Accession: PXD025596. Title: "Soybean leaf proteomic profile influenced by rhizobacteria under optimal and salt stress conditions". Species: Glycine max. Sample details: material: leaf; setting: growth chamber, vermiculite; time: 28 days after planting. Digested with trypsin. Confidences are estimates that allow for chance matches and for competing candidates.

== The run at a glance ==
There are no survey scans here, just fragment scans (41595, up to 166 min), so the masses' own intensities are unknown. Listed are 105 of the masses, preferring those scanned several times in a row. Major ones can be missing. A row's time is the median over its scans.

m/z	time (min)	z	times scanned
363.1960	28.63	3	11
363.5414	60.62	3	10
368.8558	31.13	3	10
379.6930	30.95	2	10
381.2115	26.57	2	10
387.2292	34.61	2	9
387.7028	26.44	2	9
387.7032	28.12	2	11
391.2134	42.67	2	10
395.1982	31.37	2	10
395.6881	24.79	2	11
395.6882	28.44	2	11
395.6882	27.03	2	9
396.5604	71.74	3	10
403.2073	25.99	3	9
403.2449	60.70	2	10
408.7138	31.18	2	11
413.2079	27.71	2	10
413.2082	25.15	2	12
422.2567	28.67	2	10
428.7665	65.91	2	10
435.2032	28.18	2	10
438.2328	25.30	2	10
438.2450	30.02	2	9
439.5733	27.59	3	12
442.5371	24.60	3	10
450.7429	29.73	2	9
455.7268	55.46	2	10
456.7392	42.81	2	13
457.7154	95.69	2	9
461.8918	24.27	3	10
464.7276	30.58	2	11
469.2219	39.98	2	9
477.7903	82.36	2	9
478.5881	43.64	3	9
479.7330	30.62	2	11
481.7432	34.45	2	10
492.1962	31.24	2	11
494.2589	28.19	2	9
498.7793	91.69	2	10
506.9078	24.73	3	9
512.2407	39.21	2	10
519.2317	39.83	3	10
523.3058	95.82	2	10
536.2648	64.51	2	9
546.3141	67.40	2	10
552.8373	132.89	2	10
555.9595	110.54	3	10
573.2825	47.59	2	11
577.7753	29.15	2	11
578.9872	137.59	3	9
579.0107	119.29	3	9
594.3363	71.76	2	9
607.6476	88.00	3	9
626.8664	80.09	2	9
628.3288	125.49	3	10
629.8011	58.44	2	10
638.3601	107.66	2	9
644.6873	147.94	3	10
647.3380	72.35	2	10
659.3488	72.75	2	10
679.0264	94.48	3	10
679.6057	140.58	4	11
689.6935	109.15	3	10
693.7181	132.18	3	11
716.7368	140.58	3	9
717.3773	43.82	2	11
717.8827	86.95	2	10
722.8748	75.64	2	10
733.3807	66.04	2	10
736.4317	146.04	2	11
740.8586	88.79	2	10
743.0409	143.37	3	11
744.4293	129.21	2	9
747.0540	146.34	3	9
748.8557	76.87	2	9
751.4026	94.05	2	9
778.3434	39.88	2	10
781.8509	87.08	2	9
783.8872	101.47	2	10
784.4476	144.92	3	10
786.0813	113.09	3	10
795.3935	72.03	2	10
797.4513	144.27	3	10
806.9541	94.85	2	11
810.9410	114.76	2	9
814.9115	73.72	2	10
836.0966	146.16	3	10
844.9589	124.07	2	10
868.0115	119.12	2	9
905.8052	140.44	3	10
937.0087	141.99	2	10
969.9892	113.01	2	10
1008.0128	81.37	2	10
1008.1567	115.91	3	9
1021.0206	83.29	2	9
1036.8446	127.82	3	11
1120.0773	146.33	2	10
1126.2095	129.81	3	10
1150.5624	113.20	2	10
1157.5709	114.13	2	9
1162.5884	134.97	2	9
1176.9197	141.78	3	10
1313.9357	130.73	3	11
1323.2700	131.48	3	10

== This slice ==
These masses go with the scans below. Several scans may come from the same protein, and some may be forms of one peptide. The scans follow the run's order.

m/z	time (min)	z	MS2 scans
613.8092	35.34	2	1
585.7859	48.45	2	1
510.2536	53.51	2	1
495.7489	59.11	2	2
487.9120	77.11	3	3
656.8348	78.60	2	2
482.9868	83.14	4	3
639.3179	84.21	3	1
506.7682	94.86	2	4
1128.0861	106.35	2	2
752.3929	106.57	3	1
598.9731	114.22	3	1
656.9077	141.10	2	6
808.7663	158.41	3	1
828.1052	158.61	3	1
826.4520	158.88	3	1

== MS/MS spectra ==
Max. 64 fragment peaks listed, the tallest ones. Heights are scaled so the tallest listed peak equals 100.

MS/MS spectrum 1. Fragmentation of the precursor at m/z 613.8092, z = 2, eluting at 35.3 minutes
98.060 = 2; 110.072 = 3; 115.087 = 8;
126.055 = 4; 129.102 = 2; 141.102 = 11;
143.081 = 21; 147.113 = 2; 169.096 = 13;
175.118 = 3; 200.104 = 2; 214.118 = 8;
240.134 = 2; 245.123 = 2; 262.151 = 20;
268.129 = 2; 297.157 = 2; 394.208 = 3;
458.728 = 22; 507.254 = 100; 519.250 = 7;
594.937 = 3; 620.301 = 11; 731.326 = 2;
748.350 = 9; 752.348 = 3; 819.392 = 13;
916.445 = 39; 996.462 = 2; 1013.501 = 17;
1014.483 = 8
Interpreted peaks:
mz,ion
175.118,y1
262.151,y2
519.250,y5
620.301,y6
748.350,y7
819.392,y8
916.445,y9
458.728,y9++
1013.501,y10
507.254,y10++
143.081,b2
214.118,b3
245.123,y2-NH3
731.326,y7-NH3
996.462,y10-NH3
115.087,a2
141.102,internal AP-CO
169.096,internal AP
200.104,internal AQ
240.134,internal AAP
297.157,internal PAQ
394.208,internal PPAQ
Peptide: AAAPPAQTAGESR (firm, 99%)
Source protein: Nuclear matrix constituent protein 1-like protein (LOC100802673, I1KWP9)

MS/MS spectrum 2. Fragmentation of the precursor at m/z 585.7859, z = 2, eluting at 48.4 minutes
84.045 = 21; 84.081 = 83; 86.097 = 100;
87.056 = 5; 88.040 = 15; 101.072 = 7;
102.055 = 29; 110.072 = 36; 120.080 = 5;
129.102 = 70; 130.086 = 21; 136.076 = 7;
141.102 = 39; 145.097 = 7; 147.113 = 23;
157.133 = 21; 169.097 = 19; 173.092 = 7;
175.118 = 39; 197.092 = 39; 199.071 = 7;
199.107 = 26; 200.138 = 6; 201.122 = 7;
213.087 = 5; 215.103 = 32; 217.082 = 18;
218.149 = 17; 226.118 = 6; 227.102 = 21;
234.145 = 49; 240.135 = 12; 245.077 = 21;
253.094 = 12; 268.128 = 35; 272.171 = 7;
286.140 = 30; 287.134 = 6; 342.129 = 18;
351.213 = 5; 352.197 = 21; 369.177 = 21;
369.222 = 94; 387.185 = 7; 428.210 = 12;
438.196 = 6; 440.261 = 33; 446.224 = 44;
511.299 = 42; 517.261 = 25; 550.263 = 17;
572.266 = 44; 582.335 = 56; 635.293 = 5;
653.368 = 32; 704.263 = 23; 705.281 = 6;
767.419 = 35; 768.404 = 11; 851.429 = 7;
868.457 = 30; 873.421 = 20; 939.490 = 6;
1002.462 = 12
Interpreted peaks:
mz,ion
147.113,y1
234.145,y2
446.224,y4
517.261,y5
550.263,y10++
169.097,b2
129.102,y1-H2O
130.086,y1-NH3
428.210,y4-H2O
141.102,a2
342.129,internal PED
84.045,E-H2O immonium
84.081,K-NH3 immonium
86.097,L/I immonium
88.040,D immonium
101.072,Q immonium
102.055,E immonium
Peptide: APEDLQAPDSK (firm, 99%)
Source protein: Nuclear matrix constituent protein 1-like protein (LOC100802673, I1KWP9)

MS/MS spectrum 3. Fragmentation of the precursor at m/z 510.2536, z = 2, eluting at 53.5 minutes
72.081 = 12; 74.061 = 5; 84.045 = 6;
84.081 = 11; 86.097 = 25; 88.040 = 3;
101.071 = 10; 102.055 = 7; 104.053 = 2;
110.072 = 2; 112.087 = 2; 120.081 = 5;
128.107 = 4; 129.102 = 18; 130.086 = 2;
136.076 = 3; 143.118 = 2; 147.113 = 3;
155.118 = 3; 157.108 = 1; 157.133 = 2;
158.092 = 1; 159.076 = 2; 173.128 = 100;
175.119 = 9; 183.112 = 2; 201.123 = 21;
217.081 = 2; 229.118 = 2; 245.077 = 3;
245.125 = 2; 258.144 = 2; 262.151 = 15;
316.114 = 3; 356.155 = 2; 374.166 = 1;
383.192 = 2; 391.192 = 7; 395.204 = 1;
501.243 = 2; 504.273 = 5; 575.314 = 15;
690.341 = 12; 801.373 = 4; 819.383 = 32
Interpreted peaks:
mz,ion
175.119,y1
262.151,y2
391.192,y3
504.273,y4
575.314,y5
690.341,y6
819.383,y7
201.123,b2
157.108,y1-H2O
158.092,y1-NH3
245.125,y2-NH3
374.166,y3-NH3
801.373,y7-H2O
183.112,b2-H2O
74.061,a1
173.128,a2
501.243,prec-H2O++
217.081,internal ES
229.118,internal VE
245.077,internal ED
316.114,internal EDA
72.081,V immonium
84.045,E-H2O immonium
86.097,L/I immonium
88.040,D immonium
102.055,E immonium
112.087,R-NH3 immonium
Peptide: TVEDAIESR (firm, 99%)
Source protein: Peptidase C14 caspase domain-containing protein (LOC100802658, I1MIC1)

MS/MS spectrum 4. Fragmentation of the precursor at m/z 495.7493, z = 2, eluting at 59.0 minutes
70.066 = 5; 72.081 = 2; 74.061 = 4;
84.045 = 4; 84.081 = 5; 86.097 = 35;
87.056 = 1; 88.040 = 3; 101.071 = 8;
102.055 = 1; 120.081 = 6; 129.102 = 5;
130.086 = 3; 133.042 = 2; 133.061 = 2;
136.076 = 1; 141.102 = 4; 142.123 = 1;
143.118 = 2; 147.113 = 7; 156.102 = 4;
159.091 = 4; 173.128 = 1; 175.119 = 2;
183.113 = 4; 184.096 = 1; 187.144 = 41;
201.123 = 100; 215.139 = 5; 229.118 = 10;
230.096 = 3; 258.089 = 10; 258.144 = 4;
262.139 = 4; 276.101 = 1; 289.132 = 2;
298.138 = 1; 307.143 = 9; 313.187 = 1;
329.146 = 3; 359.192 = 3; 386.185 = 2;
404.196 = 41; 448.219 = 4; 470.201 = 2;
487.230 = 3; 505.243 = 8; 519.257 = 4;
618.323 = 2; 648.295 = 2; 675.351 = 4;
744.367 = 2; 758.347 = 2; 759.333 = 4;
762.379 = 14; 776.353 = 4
Interpreted peaks:
mz,ion
147.113,y1
262.139,y2
448.219,y3
519.257,y4
648.295,y5
776.353,y6
215.139,b2
129.102,y1-H2O
130.086,y1-NH3
758.347,y6-H2O
759.333,y6-NH3
74.061,a1
187.144,a2
487.230,prec-NH3++
329.146,internal QEA
84.045,E-H2O immonium
84.081,K-NH3 immonium
86.097,L/I immonium
88.040,D immonium
101.071,Q immonium
102.055,E immonium
159.091,W immonium
Peptide: TIQEAWDK (firm, 99%)
Source protein: Cyanobacterial aminoacyl-tRNA synthetase CAAD domain-containing protein (C6T0E6)

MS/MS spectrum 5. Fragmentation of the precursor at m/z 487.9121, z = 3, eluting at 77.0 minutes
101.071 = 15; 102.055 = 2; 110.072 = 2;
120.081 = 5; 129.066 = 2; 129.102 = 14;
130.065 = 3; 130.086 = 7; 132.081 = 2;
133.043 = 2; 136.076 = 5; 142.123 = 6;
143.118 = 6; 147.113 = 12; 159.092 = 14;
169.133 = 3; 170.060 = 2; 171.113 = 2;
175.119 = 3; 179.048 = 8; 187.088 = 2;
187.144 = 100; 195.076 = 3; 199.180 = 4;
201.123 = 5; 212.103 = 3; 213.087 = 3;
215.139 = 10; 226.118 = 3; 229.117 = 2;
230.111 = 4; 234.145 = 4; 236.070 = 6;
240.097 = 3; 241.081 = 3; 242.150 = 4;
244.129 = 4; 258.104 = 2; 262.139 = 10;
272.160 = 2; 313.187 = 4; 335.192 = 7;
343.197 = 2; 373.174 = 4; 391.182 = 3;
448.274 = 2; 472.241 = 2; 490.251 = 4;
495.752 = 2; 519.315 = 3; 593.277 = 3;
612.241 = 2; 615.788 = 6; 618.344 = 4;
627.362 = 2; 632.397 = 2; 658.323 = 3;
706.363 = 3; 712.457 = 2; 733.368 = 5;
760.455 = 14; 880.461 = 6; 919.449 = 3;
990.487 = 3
Against scan 4, the neutral mass is about 471.23 Da heavier. Shared peaks include scan 4's b2, y1 and y2. Moved by the same mass: scan 4's y3 to 919.449 (y7 here), y4 to 990.487 (y8 here).
Interpreted peaks:
mz,ion
147.113,y1
262.139,y2
391.182,y3
490.251,y4
618.344,y5
733.368,y6
919.449,y7
990.487,y8
495.752,y8++
215.139,b2
343.197,b3
472.241,b4
129.102,y1-H2O
130.086,y1-NH3
244.129,y2-H2O
373.174,y3-H2O
187.088,y3-H2O++
615.788,y10-NH3++
187.144,a2
201.123,internal VE-CO
229.117,internal VE
242.150,internal IQ
101.071,Q immonium
102.055,E immonium
159.092,W immonium
Peptide: TIQEAWDKVEDK (firm, 99%)
Source protein: Cyanobacterial aminoacyl-tRNA synthetase CAAD domain-containing protein (C6T0E6)

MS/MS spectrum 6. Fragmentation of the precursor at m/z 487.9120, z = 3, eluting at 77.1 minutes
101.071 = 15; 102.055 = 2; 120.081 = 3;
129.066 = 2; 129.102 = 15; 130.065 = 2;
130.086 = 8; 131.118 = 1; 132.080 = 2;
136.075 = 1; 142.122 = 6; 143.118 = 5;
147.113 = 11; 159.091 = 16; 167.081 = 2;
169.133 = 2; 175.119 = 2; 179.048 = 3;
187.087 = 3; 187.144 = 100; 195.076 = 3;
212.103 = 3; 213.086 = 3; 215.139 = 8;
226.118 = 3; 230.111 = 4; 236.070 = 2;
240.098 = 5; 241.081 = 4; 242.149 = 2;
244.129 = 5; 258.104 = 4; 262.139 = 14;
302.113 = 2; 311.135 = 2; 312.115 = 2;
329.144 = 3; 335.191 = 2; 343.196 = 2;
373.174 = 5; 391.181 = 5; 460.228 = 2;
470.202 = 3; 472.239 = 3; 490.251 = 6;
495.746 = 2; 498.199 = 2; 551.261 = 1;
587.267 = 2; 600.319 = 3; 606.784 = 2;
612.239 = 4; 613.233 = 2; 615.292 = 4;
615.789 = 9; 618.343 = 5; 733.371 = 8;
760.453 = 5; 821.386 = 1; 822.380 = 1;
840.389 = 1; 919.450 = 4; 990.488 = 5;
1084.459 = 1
The same precursor as scan 5 and at about the same time. Shared peaks include scan 5's y2, y3, y4, y5, y6, y7, y8 and y8++.
Interpreted peaks:
mz,ion
147.113,y1
262.139,y2
391.181,y3
490.251,y4
618.343,y5
733.371,y6
919.450,y7
460.228,y7++
990.488,y8
495.746,y8++
215.139,b2
343.196,b3
472.239,b4
129.102,y1-H2O
130.086,y1-NH3
244.129,y2-H2O
373.174,y3-H2O
187.087,y3-H2O++
551.261,y9-H2O++
615.292,y10-H2O++
615.789,y10-NH3++
187.144,a2
242.149,internal IQ
302.113,internal WD
311.135,internal QEA-H2O
329.144,internal QEA
101.071,Q immonium
102.055,E immonium
159.091,W immonium
Peptide: TIQEAWDKVEDK (firm, 99%)
Source protein: Cyanobacterial aminoacyl-tRNA synthetase CAAD domain-containing protein (C6T0E6)

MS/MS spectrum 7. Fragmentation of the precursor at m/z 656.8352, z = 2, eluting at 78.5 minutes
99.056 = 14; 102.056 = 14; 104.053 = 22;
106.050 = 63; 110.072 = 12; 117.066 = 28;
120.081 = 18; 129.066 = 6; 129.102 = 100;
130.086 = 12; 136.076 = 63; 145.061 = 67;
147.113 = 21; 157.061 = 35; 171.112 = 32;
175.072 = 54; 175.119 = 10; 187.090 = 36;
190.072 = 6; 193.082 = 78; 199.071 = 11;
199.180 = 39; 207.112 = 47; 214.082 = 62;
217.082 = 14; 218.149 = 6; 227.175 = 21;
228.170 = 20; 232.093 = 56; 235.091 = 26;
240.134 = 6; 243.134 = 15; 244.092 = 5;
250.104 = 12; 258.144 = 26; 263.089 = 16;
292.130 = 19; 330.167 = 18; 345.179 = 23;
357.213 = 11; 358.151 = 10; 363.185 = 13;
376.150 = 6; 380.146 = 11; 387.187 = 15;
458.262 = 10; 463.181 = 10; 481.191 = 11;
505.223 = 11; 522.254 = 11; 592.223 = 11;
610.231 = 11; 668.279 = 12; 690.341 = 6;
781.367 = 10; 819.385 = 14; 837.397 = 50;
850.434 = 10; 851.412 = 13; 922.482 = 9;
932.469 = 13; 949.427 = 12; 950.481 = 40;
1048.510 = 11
Interpreted peaks:
mz,ion
106.050,y1
193.082,y2
250.104,y3
363.185,y4
228.170,b2
357.213,b3
458.262,b4
837.397,b7
950.481,b8
175.072,y2-H2O
232.093,y3-H2O
345.179,y4-H2O
690.341,b6-H2O
819.385,b7-H2O
932.469,b8-H2O
922.482,a8
240.134,internal LGS-H2O
258.144,internal LGS
330.167,internal SEI
380.146,internal YSE
481.191,internal ETYS
522.254,internal KETY
102.056,E immonium
136.076,Y immonium
Peptide: VKETYSEILGSS (firm, 99%)
Source protein: Cyanobacterial aminoacyl-tRNA synthetase CAAD domain-containing protein (C6T0E6)

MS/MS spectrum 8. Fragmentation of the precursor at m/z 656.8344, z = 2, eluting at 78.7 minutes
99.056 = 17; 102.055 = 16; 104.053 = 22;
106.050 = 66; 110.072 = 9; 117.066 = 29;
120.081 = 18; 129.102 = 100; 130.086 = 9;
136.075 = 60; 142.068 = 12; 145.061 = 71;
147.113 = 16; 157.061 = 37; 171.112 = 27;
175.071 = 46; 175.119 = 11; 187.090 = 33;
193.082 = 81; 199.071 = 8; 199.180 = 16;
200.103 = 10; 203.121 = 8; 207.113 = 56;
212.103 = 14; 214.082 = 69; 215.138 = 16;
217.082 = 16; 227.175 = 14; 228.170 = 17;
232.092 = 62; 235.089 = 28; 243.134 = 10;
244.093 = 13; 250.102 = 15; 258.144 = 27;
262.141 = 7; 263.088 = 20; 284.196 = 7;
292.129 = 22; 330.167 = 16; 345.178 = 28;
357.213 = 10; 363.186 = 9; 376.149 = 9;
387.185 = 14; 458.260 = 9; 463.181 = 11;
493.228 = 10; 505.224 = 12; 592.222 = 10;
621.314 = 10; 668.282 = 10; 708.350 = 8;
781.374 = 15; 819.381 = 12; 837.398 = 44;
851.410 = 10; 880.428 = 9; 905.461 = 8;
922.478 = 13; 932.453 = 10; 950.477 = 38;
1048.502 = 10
The same precursor as scan 7 and at about the same time. Shared peaks include scan 7's b3, b4, b7, b8, y1, y2, y3 and y4.
Interpreted peaks:
mz,ion
106.050,y1
193.082,y2
250.102,y3
363.186,y4
228.170,b2
357.213,b3
458.260,b4
621.314,b5
708.350,b6
837.398,b7
950.477,b8
175.071,y2-H2O
232.092,y3-H2O
345.178,y4-H2O
819.381,b7-H2O
258.144,internal LGS
284.196,internal ILG
330.167,internal SEI
493.228,internal YSEI
102.055,E immonium
136.075,Y immonium
Peptide: VKETYSEILGSS (firm, 99%)
Source protein: Cyanobacterial aminoacyl-tRNA synthetase CAAD domain-containing protein (C6T0E6)

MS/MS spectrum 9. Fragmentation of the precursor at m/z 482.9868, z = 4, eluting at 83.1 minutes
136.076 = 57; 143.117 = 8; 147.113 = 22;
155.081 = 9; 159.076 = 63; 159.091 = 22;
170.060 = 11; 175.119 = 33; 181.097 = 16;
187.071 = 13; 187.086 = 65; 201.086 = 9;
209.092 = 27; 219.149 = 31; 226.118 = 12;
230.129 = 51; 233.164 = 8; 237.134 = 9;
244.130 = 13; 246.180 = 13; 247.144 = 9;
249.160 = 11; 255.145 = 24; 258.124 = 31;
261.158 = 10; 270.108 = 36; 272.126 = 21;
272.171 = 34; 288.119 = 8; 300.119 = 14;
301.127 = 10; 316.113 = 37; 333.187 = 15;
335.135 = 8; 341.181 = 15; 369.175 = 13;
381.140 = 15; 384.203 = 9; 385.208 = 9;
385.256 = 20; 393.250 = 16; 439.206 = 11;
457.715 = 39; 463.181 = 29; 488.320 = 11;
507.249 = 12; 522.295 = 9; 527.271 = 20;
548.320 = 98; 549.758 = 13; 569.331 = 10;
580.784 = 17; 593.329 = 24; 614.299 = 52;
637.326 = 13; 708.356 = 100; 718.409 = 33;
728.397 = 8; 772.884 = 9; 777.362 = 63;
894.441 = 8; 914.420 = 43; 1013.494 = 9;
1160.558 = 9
Interpreted peaks:
mz,ion
175.119,y1
333.187,y3
527.271,y5
614.299,y6
777.362,y7
914.420,y8
457.715,y8++
1013.494,y9
507.249,y9++
1160.558,y10
580.784,y10++
637.326,y11++
772.884,y14++
159.076,b2
288.119,b3
270.108,b3-H2O
272.126,internal GDV
369.175,internal PGDV
384.203,internal FVH
385.208,internal GDVL
136.076,Y immonium
Peptide: SAEPGDVLFVHYSGHGTR (firm, 99%)
Source protein: Peptidase C14 caspase domain-containing protein (LOC100802658, I1MIC1)

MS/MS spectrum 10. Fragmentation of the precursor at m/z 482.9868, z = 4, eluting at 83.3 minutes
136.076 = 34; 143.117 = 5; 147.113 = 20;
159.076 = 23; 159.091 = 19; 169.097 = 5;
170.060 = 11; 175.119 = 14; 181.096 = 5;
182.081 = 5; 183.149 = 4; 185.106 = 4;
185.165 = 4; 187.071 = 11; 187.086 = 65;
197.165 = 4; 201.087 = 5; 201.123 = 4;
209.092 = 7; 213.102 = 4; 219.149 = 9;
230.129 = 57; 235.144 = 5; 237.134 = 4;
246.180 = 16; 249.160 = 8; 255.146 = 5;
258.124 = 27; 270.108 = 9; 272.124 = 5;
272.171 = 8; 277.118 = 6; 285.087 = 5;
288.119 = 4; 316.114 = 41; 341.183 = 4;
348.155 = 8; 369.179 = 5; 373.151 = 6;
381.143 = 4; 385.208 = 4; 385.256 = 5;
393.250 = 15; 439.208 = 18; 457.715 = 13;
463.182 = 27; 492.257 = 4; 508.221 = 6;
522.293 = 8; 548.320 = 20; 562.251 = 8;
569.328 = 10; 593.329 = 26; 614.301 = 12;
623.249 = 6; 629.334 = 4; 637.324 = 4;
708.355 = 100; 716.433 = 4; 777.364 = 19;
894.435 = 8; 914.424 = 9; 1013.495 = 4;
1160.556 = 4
Same precursor as scan 9 and at about the same time. Shared peaks include scan 9's y1, y6, y7, y8, y8++, y9, y10 and y11++.
Interpreted peaks:
mz,ion
175.119,y1
614.301,y6
777.364,y7
914.424,y8
457.715,y8++
1013.495,y9
1160.556,y10
637.324,y11++
159.076,b2
288.119,b3
270.108,b3-H2O
136.076,Y immonium
Peptide: SAEPGDVLFVHYSGHGTR (firm, 99%)
Source protein: Peptidase C14 caspase domain-containing protein (LOC100802658, I1MIC1)

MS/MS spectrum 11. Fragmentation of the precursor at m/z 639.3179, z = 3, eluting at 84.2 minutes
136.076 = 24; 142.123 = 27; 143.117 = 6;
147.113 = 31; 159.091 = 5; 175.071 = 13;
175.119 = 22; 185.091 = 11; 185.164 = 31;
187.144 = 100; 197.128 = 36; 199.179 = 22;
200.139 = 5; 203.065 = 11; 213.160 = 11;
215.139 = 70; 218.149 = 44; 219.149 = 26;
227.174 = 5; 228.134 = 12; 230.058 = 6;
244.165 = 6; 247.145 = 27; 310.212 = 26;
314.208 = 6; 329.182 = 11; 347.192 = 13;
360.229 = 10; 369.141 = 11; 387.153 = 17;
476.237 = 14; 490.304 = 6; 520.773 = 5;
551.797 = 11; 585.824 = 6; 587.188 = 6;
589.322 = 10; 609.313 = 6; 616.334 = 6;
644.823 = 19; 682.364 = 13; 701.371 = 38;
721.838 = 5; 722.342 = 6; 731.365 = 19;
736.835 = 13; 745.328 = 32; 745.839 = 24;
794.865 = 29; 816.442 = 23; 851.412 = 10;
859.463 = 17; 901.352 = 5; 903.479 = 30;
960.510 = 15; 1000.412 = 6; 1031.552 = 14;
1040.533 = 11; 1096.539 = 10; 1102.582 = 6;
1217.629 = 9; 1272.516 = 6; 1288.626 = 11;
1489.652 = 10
Interpreted peaks:
mz,ion
147.113,y1
218.149,y2
347.192,y3
476.237,y4
589.322,y5
816.442,y8
903.479,y9
1040.533,y10
520.773,y10++
1489.652,y14
745.328,y14++
794.865,y15++
851.412,y16++
215.139,b2
200.139,y2-H2O
329.182,y3-H2O
197.128,b2-H2O
310.212,b3-H2O
187.144,a2
175.071,internal SD-CO
185.164,internal IV-CO
199.179,internal LL-CO
203.065,internal SD
213.160,internal IV
227.174,internal LL
228.134,internal GGL
314.208,internal TIV
Peptide: ITIVSDSC[Carbamidomethyl]HSGGLLEEAK (firm, 99%)
Source protein: Peptidase C14 caspase domain-containing protein (LOC100802658, I1MIC1)

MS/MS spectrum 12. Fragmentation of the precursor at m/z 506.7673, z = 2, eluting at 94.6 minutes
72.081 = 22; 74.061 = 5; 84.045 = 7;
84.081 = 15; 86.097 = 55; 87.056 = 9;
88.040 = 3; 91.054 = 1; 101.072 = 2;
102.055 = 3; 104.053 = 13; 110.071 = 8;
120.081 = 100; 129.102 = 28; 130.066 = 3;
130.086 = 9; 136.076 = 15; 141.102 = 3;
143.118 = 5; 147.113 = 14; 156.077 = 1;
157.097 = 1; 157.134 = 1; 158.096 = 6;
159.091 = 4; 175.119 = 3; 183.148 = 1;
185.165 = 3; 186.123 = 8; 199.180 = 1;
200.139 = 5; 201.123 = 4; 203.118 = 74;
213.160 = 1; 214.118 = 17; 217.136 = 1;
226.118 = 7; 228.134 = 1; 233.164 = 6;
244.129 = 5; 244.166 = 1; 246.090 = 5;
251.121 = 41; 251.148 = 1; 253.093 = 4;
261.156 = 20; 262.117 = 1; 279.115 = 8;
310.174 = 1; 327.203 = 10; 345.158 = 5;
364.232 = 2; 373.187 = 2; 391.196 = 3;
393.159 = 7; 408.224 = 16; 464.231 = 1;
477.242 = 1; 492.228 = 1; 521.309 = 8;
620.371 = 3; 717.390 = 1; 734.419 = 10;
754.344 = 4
Interpreted peaks:
mz,ion
147.113,y1
261.156,y2
408.224,y3
521.309,y4
620.371,y5
734.419,y6
279.115,b2
393.159,b3
492.228,b4
129.102,y1-H2O
130.086,y1-NH3
244.129,y2-NH3
391.196,y3-NH3
717.390,y6-NH3
251.121,a2
464.231,a4
185.165,internal VI-CO
186.123,internal NV-CO
213.160,internal VI
214.118,internal NV
246.090,internal MN
262.117,internal FN
327.203,internal NVI
345.158,internal MNV
72.081,V immonium
84.081,K-NH3 immonium
86.097,L/I immonium
87.056,N immonium
104.053,M immonium
120.081,F immonium
Peptide: FMNVIFNK (firm, 99%)
Source protein: Peptidase C14 caspase domain-containing protein (LOC100802658, I1MIC1)

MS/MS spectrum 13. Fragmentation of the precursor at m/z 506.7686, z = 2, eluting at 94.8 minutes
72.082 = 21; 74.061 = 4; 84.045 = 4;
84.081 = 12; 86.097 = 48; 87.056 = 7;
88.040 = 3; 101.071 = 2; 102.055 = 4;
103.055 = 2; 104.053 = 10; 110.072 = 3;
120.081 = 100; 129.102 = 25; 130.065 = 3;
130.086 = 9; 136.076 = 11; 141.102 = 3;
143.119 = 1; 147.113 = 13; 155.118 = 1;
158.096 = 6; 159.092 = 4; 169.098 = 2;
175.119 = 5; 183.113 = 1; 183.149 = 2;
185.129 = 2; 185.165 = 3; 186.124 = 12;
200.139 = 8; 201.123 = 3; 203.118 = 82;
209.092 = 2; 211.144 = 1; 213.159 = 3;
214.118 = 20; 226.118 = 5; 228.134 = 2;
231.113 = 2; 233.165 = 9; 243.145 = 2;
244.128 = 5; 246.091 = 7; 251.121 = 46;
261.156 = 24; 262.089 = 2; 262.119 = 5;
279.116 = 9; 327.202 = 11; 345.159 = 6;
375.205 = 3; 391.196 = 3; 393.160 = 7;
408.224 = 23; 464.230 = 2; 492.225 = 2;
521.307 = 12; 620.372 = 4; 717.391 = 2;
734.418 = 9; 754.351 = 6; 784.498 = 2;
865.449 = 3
The same precursor as scan 12 and at about the same time. Recurring here: scan 12's b3, b4, y1, y2, y3, y4, y5 and y6.
Interpreted peaks:
mz,ion
147.113,y1
261.156,y2
408.224,y3
521.307,y4
620.372,y5
734.418,y6
865.449,y7
279.116,b2
393.160,b3
492.225,b4
129.102,y1-H2O
130.086,y1-NH3
243.145,y2-H2O
244.128,y2-NH3
391.196,y3-NH3
717.391,y6-NH3
251.121,a2
464.230,a4
185.165,internal VI-CO
186.124,internal NV-CO
213.159,internal VI
214.118,internal NV
246.091,internal MN
262.119,internal FN
327.202,internal NVI
345.159,internal MNV
375.205,internal IFN
72.082,V immonium
84.081,K-NH3 immonium
86.097,L/I immonium
87.056,N immonium
104.053,M immonium
120.081,F immonium
Peptide: FMNVIFNK (firm, 99%)
Source protein: Peptidase C14 caspase domain-containing protein (LOC100802658, I1MIC1)

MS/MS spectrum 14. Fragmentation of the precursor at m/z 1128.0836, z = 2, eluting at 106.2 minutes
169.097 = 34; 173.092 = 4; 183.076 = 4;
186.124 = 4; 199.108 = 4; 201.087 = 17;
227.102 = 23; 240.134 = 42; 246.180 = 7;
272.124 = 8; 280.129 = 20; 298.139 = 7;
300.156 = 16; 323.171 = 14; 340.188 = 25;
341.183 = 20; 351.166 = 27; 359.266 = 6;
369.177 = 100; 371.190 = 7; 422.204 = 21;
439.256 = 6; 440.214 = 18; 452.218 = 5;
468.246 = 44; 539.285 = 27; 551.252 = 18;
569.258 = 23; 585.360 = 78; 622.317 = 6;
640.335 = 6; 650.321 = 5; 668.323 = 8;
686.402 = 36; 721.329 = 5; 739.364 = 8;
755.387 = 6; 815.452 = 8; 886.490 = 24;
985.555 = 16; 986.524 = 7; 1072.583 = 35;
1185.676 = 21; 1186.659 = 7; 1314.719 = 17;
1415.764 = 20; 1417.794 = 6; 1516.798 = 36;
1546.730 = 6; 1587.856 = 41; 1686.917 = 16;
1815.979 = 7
Interpreted peaks:
mz,ion
246.180,y2
359.266,y3
585.360,y5
686.402,y6
815.452,y7
886.490,y8
985.555,y9
1072.583,y10
1185.676,y11
1314.719,y12
1415.764,y13
1516.798,y14
1587.856,y15
1686.917,y16
1815.979,y17
201.087,b2
298.139,b3
369.177,b4
440.214,b5
569.258,b6
668.323,b7
739.364,b8
183.076,b2-H2O
280.129,b3-H2O
351.166,b4-H2O
422.204,b5-H2O
551.252,b6-H2O
650.321,b7-H2O
173.092,a2
341.183,a4
640.335,a7
169.097,internal AP
199.108,internal TP
227.102,internal PE
240.134,internal APA
272.124,internal AAE
300.156,internal AEV
340.188,internal PEI
371.190,internal AAEV
439.256,internal PEIV
468.246,internal PAAEV
539.285,internal PAAEVA
Peptide: EAPAAEVATTELSVAETPEIVK (firm, 99%)
Source protein: Cyanobacterial aminoacyl-tRNA synthetase CAAD domain-containing protein (C6T0E6)

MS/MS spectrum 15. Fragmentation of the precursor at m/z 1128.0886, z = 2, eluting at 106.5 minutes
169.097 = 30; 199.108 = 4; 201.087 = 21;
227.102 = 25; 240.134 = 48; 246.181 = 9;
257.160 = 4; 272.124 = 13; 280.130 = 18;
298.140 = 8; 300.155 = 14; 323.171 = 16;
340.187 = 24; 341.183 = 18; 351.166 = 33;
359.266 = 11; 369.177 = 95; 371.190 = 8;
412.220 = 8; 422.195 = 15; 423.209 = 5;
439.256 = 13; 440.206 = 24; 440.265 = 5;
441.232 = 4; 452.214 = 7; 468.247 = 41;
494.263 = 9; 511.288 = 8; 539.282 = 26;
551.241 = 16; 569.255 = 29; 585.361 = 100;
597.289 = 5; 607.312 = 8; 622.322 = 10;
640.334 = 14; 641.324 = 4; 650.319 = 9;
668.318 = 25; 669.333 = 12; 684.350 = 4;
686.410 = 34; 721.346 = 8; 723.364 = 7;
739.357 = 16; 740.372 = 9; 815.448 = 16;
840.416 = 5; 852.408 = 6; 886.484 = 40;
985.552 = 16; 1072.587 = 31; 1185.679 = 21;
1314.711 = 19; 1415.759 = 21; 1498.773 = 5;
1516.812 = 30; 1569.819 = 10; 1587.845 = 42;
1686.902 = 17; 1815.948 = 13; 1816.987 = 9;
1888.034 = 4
Same precursor as scan 14 and at about the same time. Recurring here: scan 14's y10, y11, y12, y13, y14, y15, y16 and y17.
Interpreted peaks:
mz,ion
246.181,y2
359.266,y3
585.361,y5
686.410,y6
815.448,y7
886.484,y8
985.552,y9
1072.587,y10
1185.679,y11
1314.711,y12
1415.759,y13
1516.812,y14
1587.845,y15
1686.902,y16
1815.948,y17
201.087,b2
298.140,b3
369.177,b4
440.206,b5
569.255,b6
668.318,b7
739.357,b8
840.416,b9
1498.773,y14-H2O
1569.819,y15-H2O
280.130,b3-H2O
351.166,b4-H2O
422.195,b5-H2O
551.241,b6-H2O
650.319,b7-H2O
721.346,b8-H2O
341.183,a4
412.220,a5
169.097,internal AP
199.108,internal TP
227.102,internal PE
240.134,internal APA
272.124,internal AAE
300.155,internal AEV
340.187,internal PEI
371.190,internal AAEV
439.256,internal PEIV
441.232,internal TPEI
468.247,internal PAAEV
539.282,internal PAAEVA
Peptide: EAPAAEVATTELSVAETPEIVK (firm, 99%)
Source protein: Cyanobacterial aminoacyl-tRNA synthetase CAAD domain-containing protein (C6T0E6)

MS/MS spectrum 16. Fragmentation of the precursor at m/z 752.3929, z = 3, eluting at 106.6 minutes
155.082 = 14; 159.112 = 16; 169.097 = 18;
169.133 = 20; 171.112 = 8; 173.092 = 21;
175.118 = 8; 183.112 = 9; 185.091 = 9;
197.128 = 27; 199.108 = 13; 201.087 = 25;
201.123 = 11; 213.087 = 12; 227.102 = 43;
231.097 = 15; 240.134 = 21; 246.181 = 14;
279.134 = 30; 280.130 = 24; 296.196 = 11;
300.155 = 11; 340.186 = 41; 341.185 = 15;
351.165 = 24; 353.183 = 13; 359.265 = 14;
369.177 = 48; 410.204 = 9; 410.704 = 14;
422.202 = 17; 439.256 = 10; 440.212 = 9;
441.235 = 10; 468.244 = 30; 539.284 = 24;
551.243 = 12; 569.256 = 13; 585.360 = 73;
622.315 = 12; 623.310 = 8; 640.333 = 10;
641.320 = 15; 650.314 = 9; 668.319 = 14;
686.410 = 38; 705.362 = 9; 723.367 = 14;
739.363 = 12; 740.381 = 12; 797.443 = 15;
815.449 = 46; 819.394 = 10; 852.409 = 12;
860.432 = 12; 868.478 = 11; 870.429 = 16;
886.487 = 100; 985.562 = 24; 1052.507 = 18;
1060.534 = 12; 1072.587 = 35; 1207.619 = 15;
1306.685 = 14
Same neutral mass as scan 14, at another charge and at about the same time. Recurring here: that scan's y2, y3, y5, y6, y7, y8, y9 and y10.
Interpreted peaks:
mz,ion
246.181,y2
359.265,y3
585.360,y5
686.410,y6
815.449,y7
886.487,y8
985.562,y9
1072.587,y10
201.087,b2
369.177,b4
440.212,b5
569.256,b6
668.319,b7
739.363,b8
797.443,y7-H2O
868.478,y8-H2O
280.130,b3-H2O
351.165,b4-H2O
422.202,b5-H2O
551.243,b6-H2O
650.314,b7-H2O
173.092,a2
640.333,a7
169.097,internal AP
171.112,internal VA
183.112,internal LS-H2O
199.108,internal TP
201.123,internal LS
213.087,internal TE-H2O
227.102,internal PE
231.097,internal TE
240.134,internal APA
300.155,internal AEV
340.186,internal PEI
439.256,internal PEIV
441.235,internal TPEI
468.244,internal PAAEV
539.284,internal PAAEVA
Peptide: EAPAAEVATTELSVAETPEIVK (firm, 99%)
Source protein: Cyanobacterial aminoacyl-tRNA synthetase CAAD domain-containing protein (C6T0E6)

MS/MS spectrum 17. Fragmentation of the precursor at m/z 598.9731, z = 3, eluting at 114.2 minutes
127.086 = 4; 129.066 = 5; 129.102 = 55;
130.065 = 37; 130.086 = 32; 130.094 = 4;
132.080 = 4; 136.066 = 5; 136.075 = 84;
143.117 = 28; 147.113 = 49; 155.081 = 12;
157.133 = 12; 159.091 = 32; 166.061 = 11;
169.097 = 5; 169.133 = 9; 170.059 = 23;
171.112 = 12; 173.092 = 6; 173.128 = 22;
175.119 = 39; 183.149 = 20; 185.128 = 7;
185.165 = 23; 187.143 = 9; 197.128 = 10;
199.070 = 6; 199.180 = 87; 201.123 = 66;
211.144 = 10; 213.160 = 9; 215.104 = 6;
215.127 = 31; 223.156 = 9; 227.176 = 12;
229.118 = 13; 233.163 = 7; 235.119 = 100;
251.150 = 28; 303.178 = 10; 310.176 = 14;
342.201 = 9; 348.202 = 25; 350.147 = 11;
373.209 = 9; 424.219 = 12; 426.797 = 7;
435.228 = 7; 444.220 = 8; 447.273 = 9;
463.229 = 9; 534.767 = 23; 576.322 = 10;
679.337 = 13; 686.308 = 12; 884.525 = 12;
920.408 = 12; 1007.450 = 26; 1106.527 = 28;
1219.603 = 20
Interpreted peaks:
mz,ion
147.113,y1
310.176,y2
424.219,y3
686.308,y5
920.408,y7
1007.450,y8
1106.527,y9
1219.603,y10
227.176,b2
342.201,b3
576.322,b5
129.102,y1-H2O
130.086,y1-NH3
199.180,a2
348.202,internal PHL
350.147,internal DPH
447.273,internal PHLV
463.229,internal IDPH
136.075,Y immonium
Peptide: IIDPHLVSSFFDNYK (firm, 99%)
Source protein: Lysosomal beta A mannosidase (LOC100804477, I1LBC5)

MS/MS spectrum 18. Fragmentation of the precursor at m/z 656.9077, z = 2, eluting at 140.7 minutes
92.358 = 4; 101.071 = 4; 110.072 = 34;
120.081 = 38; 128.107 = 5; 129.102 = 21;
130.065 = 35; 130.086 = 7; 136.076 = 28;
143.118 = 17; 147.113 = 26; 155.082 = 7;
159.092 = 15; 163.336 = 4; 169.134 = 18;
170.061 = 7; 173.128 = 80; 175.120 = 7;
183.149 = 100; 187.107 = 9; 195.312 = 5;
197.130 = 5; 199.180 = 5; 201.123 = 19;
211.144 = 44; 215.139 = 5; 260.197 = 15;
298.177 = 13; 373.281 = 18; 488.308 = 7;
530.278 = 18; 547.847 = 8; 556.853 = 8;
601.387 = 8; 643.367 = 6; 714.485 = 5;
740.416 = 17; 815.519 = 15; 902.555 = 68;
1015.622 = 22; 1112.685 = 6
Interpreted peaks:
mz,ion
147.113,y1
260.197,y2
373.281,y3
488.308,y4
601.387,y5
714.485,y6
815.519,y7
902.555,y8
1015.622,y9
1112.685,y10
556.853,y10++
201.123,b2
298.177,b3
129.102,y1-H2O
130.086,y1-NH3
547.847,y10-H2O++
173.128,a2
183.149,internal LP-CO
197.130,internal TL-H2O
211.144,internal LP
215.139,internal TL
Peptide: SLPLSTLIDILK (good, 90%); alternatively SLPLSTIIDILK (speculative, 10%)
Mass alone cannot separate the I and L versions.
Source protein: Peptidase C14 caspase domain-containing protein (LOC100802658, I1MIC1)

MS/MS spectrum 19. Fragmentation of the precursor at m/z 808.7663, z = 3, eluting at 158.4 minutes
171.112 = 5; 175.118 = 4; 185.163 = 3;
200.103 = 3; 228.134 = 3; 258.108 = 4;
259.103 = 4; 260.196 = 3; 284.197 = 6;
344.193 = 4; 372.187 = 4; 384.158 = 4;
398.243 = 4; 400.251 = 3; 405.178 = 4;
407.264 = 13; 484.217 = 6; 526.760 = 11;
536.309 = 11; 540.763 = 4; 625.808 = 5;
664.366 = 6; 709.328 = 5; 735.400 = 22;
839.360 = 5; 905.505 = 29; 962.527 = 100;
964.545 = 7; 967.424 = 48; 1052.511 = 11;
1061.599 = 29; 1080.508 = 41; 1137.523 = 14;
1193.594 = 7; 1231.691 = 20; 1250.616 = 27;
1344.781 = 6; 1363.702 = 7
Interpreted peaks:
mz,ion
260.196,y2
407.264,y3
536.309,y4
664.366,y5
735.400,y6
905.505,y8
962.527,y9
1061.599,y10
1231.691,y12
1344.781,y13
709.328,b7
967.424,b11
484.217,b11++
1080.508,b12
540.763,b12++
1193.594,b13
1250.616,b14
625.808,b14++
1363.702,b15
1052.511,a12
171.112,internal GI
200.103,internal AQ
228.134,internal GGI
258.108,internal QE
259.103,internal SGGG
284.197,internal GIL
405.178,internal QEF
Peptide: LQHGSGESGGGILGLVGGLAQEFLK (firm, 99%)
Source protein: a variant or close relative of Peptidase C14 caspase domain-containing protein (LOC100802658, I1MIC1)

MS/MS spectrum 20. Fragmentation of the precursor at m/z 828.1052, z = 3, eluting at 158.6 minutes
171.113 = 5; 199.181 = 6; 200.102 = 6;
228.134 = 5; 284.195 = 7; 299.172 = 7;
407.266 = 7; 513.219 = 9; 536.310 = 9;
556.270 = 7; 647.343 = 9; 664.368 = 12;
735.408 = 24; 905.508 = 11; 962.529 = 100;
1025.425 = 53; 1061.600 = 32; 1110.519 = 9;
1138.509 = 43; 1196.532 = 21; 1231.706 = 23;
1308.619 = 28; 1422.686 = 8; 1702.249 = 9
Interpreted peaks:
mz,ion
407.266,y3
536.310,y4
664.368,y5
735.408,y6
905.508,y8
962.529,y9
1061.600,y10
1231.706,y12
1025.425,b11
513.219,b11++
1138.509,b12
1308.619,b14
647.343,y5-NH3
1110.519,a12
171.113,internal GI
200.102,internal AQ
228.134,internal GGI
284.195,internal GIL
299.172,internal GGLA
Peptide: LQHGSDESGGGILGLVGGLAQEFLK (good, 90%)
Source protein: Peptidase C14 caspase domain-containing protein (LOC100802658, I1MIC1)

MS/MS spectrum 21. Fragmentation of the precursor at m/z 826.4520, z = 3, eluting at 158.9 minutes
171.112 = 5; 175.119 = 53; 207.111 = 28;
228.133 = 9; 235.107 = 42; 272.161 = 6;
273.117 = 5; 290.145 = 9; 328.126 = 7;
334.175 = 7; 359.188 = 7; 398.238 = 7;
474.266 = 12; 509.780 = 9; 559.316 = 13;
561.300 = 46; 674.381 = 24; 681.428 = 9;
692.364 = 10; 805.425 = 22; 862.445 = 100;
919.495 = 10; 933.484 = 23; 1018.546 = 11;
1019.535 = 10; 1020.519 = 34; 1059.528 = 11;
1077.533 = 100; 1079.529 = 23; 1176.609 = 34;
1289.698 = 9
Interpreted peaks:
mz,ion
175.119,y1
290.145,y2
474.266,y4
561.300,y5
674.381,y6
805.425,y7
862.445,y8
933.484,y9
1020.519,y10
1077.533,y11
1176.609,y12
1289.698,y13
235.107,b2
334.175,b3
692.364,b7
919.495,b10
1018.546,b11
273.117,y2-NH3
1059.528,y11-H2O
207.111,a2
171.112,internal AV
228.133,internal VAG
272.161,internal SLA
Peptide: YAVSSLAVAGVVALVGSAGMISAIDR (firm, 99%)
Source protein: Cyanobacterial aminoacyl-tRNA synthetase CAAD domain-containing protein (C6T0E6)

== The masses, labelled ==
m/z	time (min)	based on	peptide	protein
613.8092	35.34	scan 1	AAAPPAQTAGESR	Nuclear matrix constituent protein 1-like protein (I1KWP9)
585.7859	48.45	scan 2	APEDLQAPDSK	Nuclear matrix constituent protein 1-like protein (I1KWP9)
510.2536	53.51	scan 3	TVEDAIESR	Peptidase C14 caspase domain-containing protein (I1MIC1)
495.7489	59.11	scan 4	TIQEAWDK	Cyanobacterial aminoacyl-tRNA synthetase CAAD domain-containing protein (C6T0E6)
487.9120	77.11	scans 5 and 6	TIQEAWDKVEDK	Cyanobacterial aminoacyl-tRNA synthetase CAAD domain-containing protein (C6T0E6)
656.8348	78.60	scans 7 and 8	VKETYSEILGSS	Cyanobacterial aminoacyl-tRNA synthetase CAAD domain-containing protein (C6T0E6)
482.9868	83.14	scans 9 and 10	SAEPGDVLFVHYSGHGTR	Peptidase C14 caspase domain-containing protein (I1MIC1)
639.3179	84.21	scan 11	ITIVSDSC[Carbamidomethyl]HSGGLLEEAK	Peptidase C14 caspase domain-containing protein (I1MIC1)
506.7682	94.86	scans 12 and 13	FMNVIFNK	Peptidase C14 caspase domain-containing protein (I1MIC1)
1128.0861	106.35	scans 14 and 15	EAPAAEVATTELSVAETPEIVK	Cyanobacterial aminoacyl-tRNA synthetase CAAD domain-containing protein (C6T0E6)
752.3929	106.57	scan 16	EAPAAEVATTELSVAETPEIVK	Cyanobacterial aminoacyl-tRNA synthetase CAAD domain-containing protein (C6T0E6)
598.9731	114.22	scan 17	IIDPHLVSSFFDNYK	Lysosomal beta A mannosidase (I1LBC5)
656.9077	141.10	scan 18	SLPLSTLIDILK	Peptidase C14 caspase domain-containing protein (I1MIC1)
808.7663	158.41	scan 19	LQHGSGESGGGILGLVGGLAQEFLK	a variant or close relative of Peptidase C14 caspase domain-containing protein (I1MIC1)
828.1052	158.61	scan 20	LQHGSDESGGGILGLVGGLAQEFLK	Peptidase C14 caspase domain-containing protein (I1MIC1)
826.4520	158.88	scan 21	YAVSSLAVAGVVALVGSAGMISAIDR	Cyanobacterial aminoacyl-tRNA synthetase CAAD domain-containing protein (C6T0E6)

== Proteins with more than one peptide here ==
- Scans 1 and 2: 2 peptides of Nuclear matrix constituent protein 1-like protein (LOC100802673, I1KWP9). These scans cover residues 904-914 and 1033-1045 of its 1191 residues.
- Scans 3, 9, 10, 11, 12, 13, 18, 19 and 20: 7 peptides of Peptidase C14 caspase domain-containing protein (LOC100802658, I1MIC1) or of its close relatives.
- Scans 4, 5, 6, 7, 8, 14, 15, 16 and 21: 5 peptides of Cyanobacterial aminoacyl-tRNA synthetase CAAD domain-containing protein (C6T0E6). These scans cover residues 62-121 and 158-169 of its 169 residues.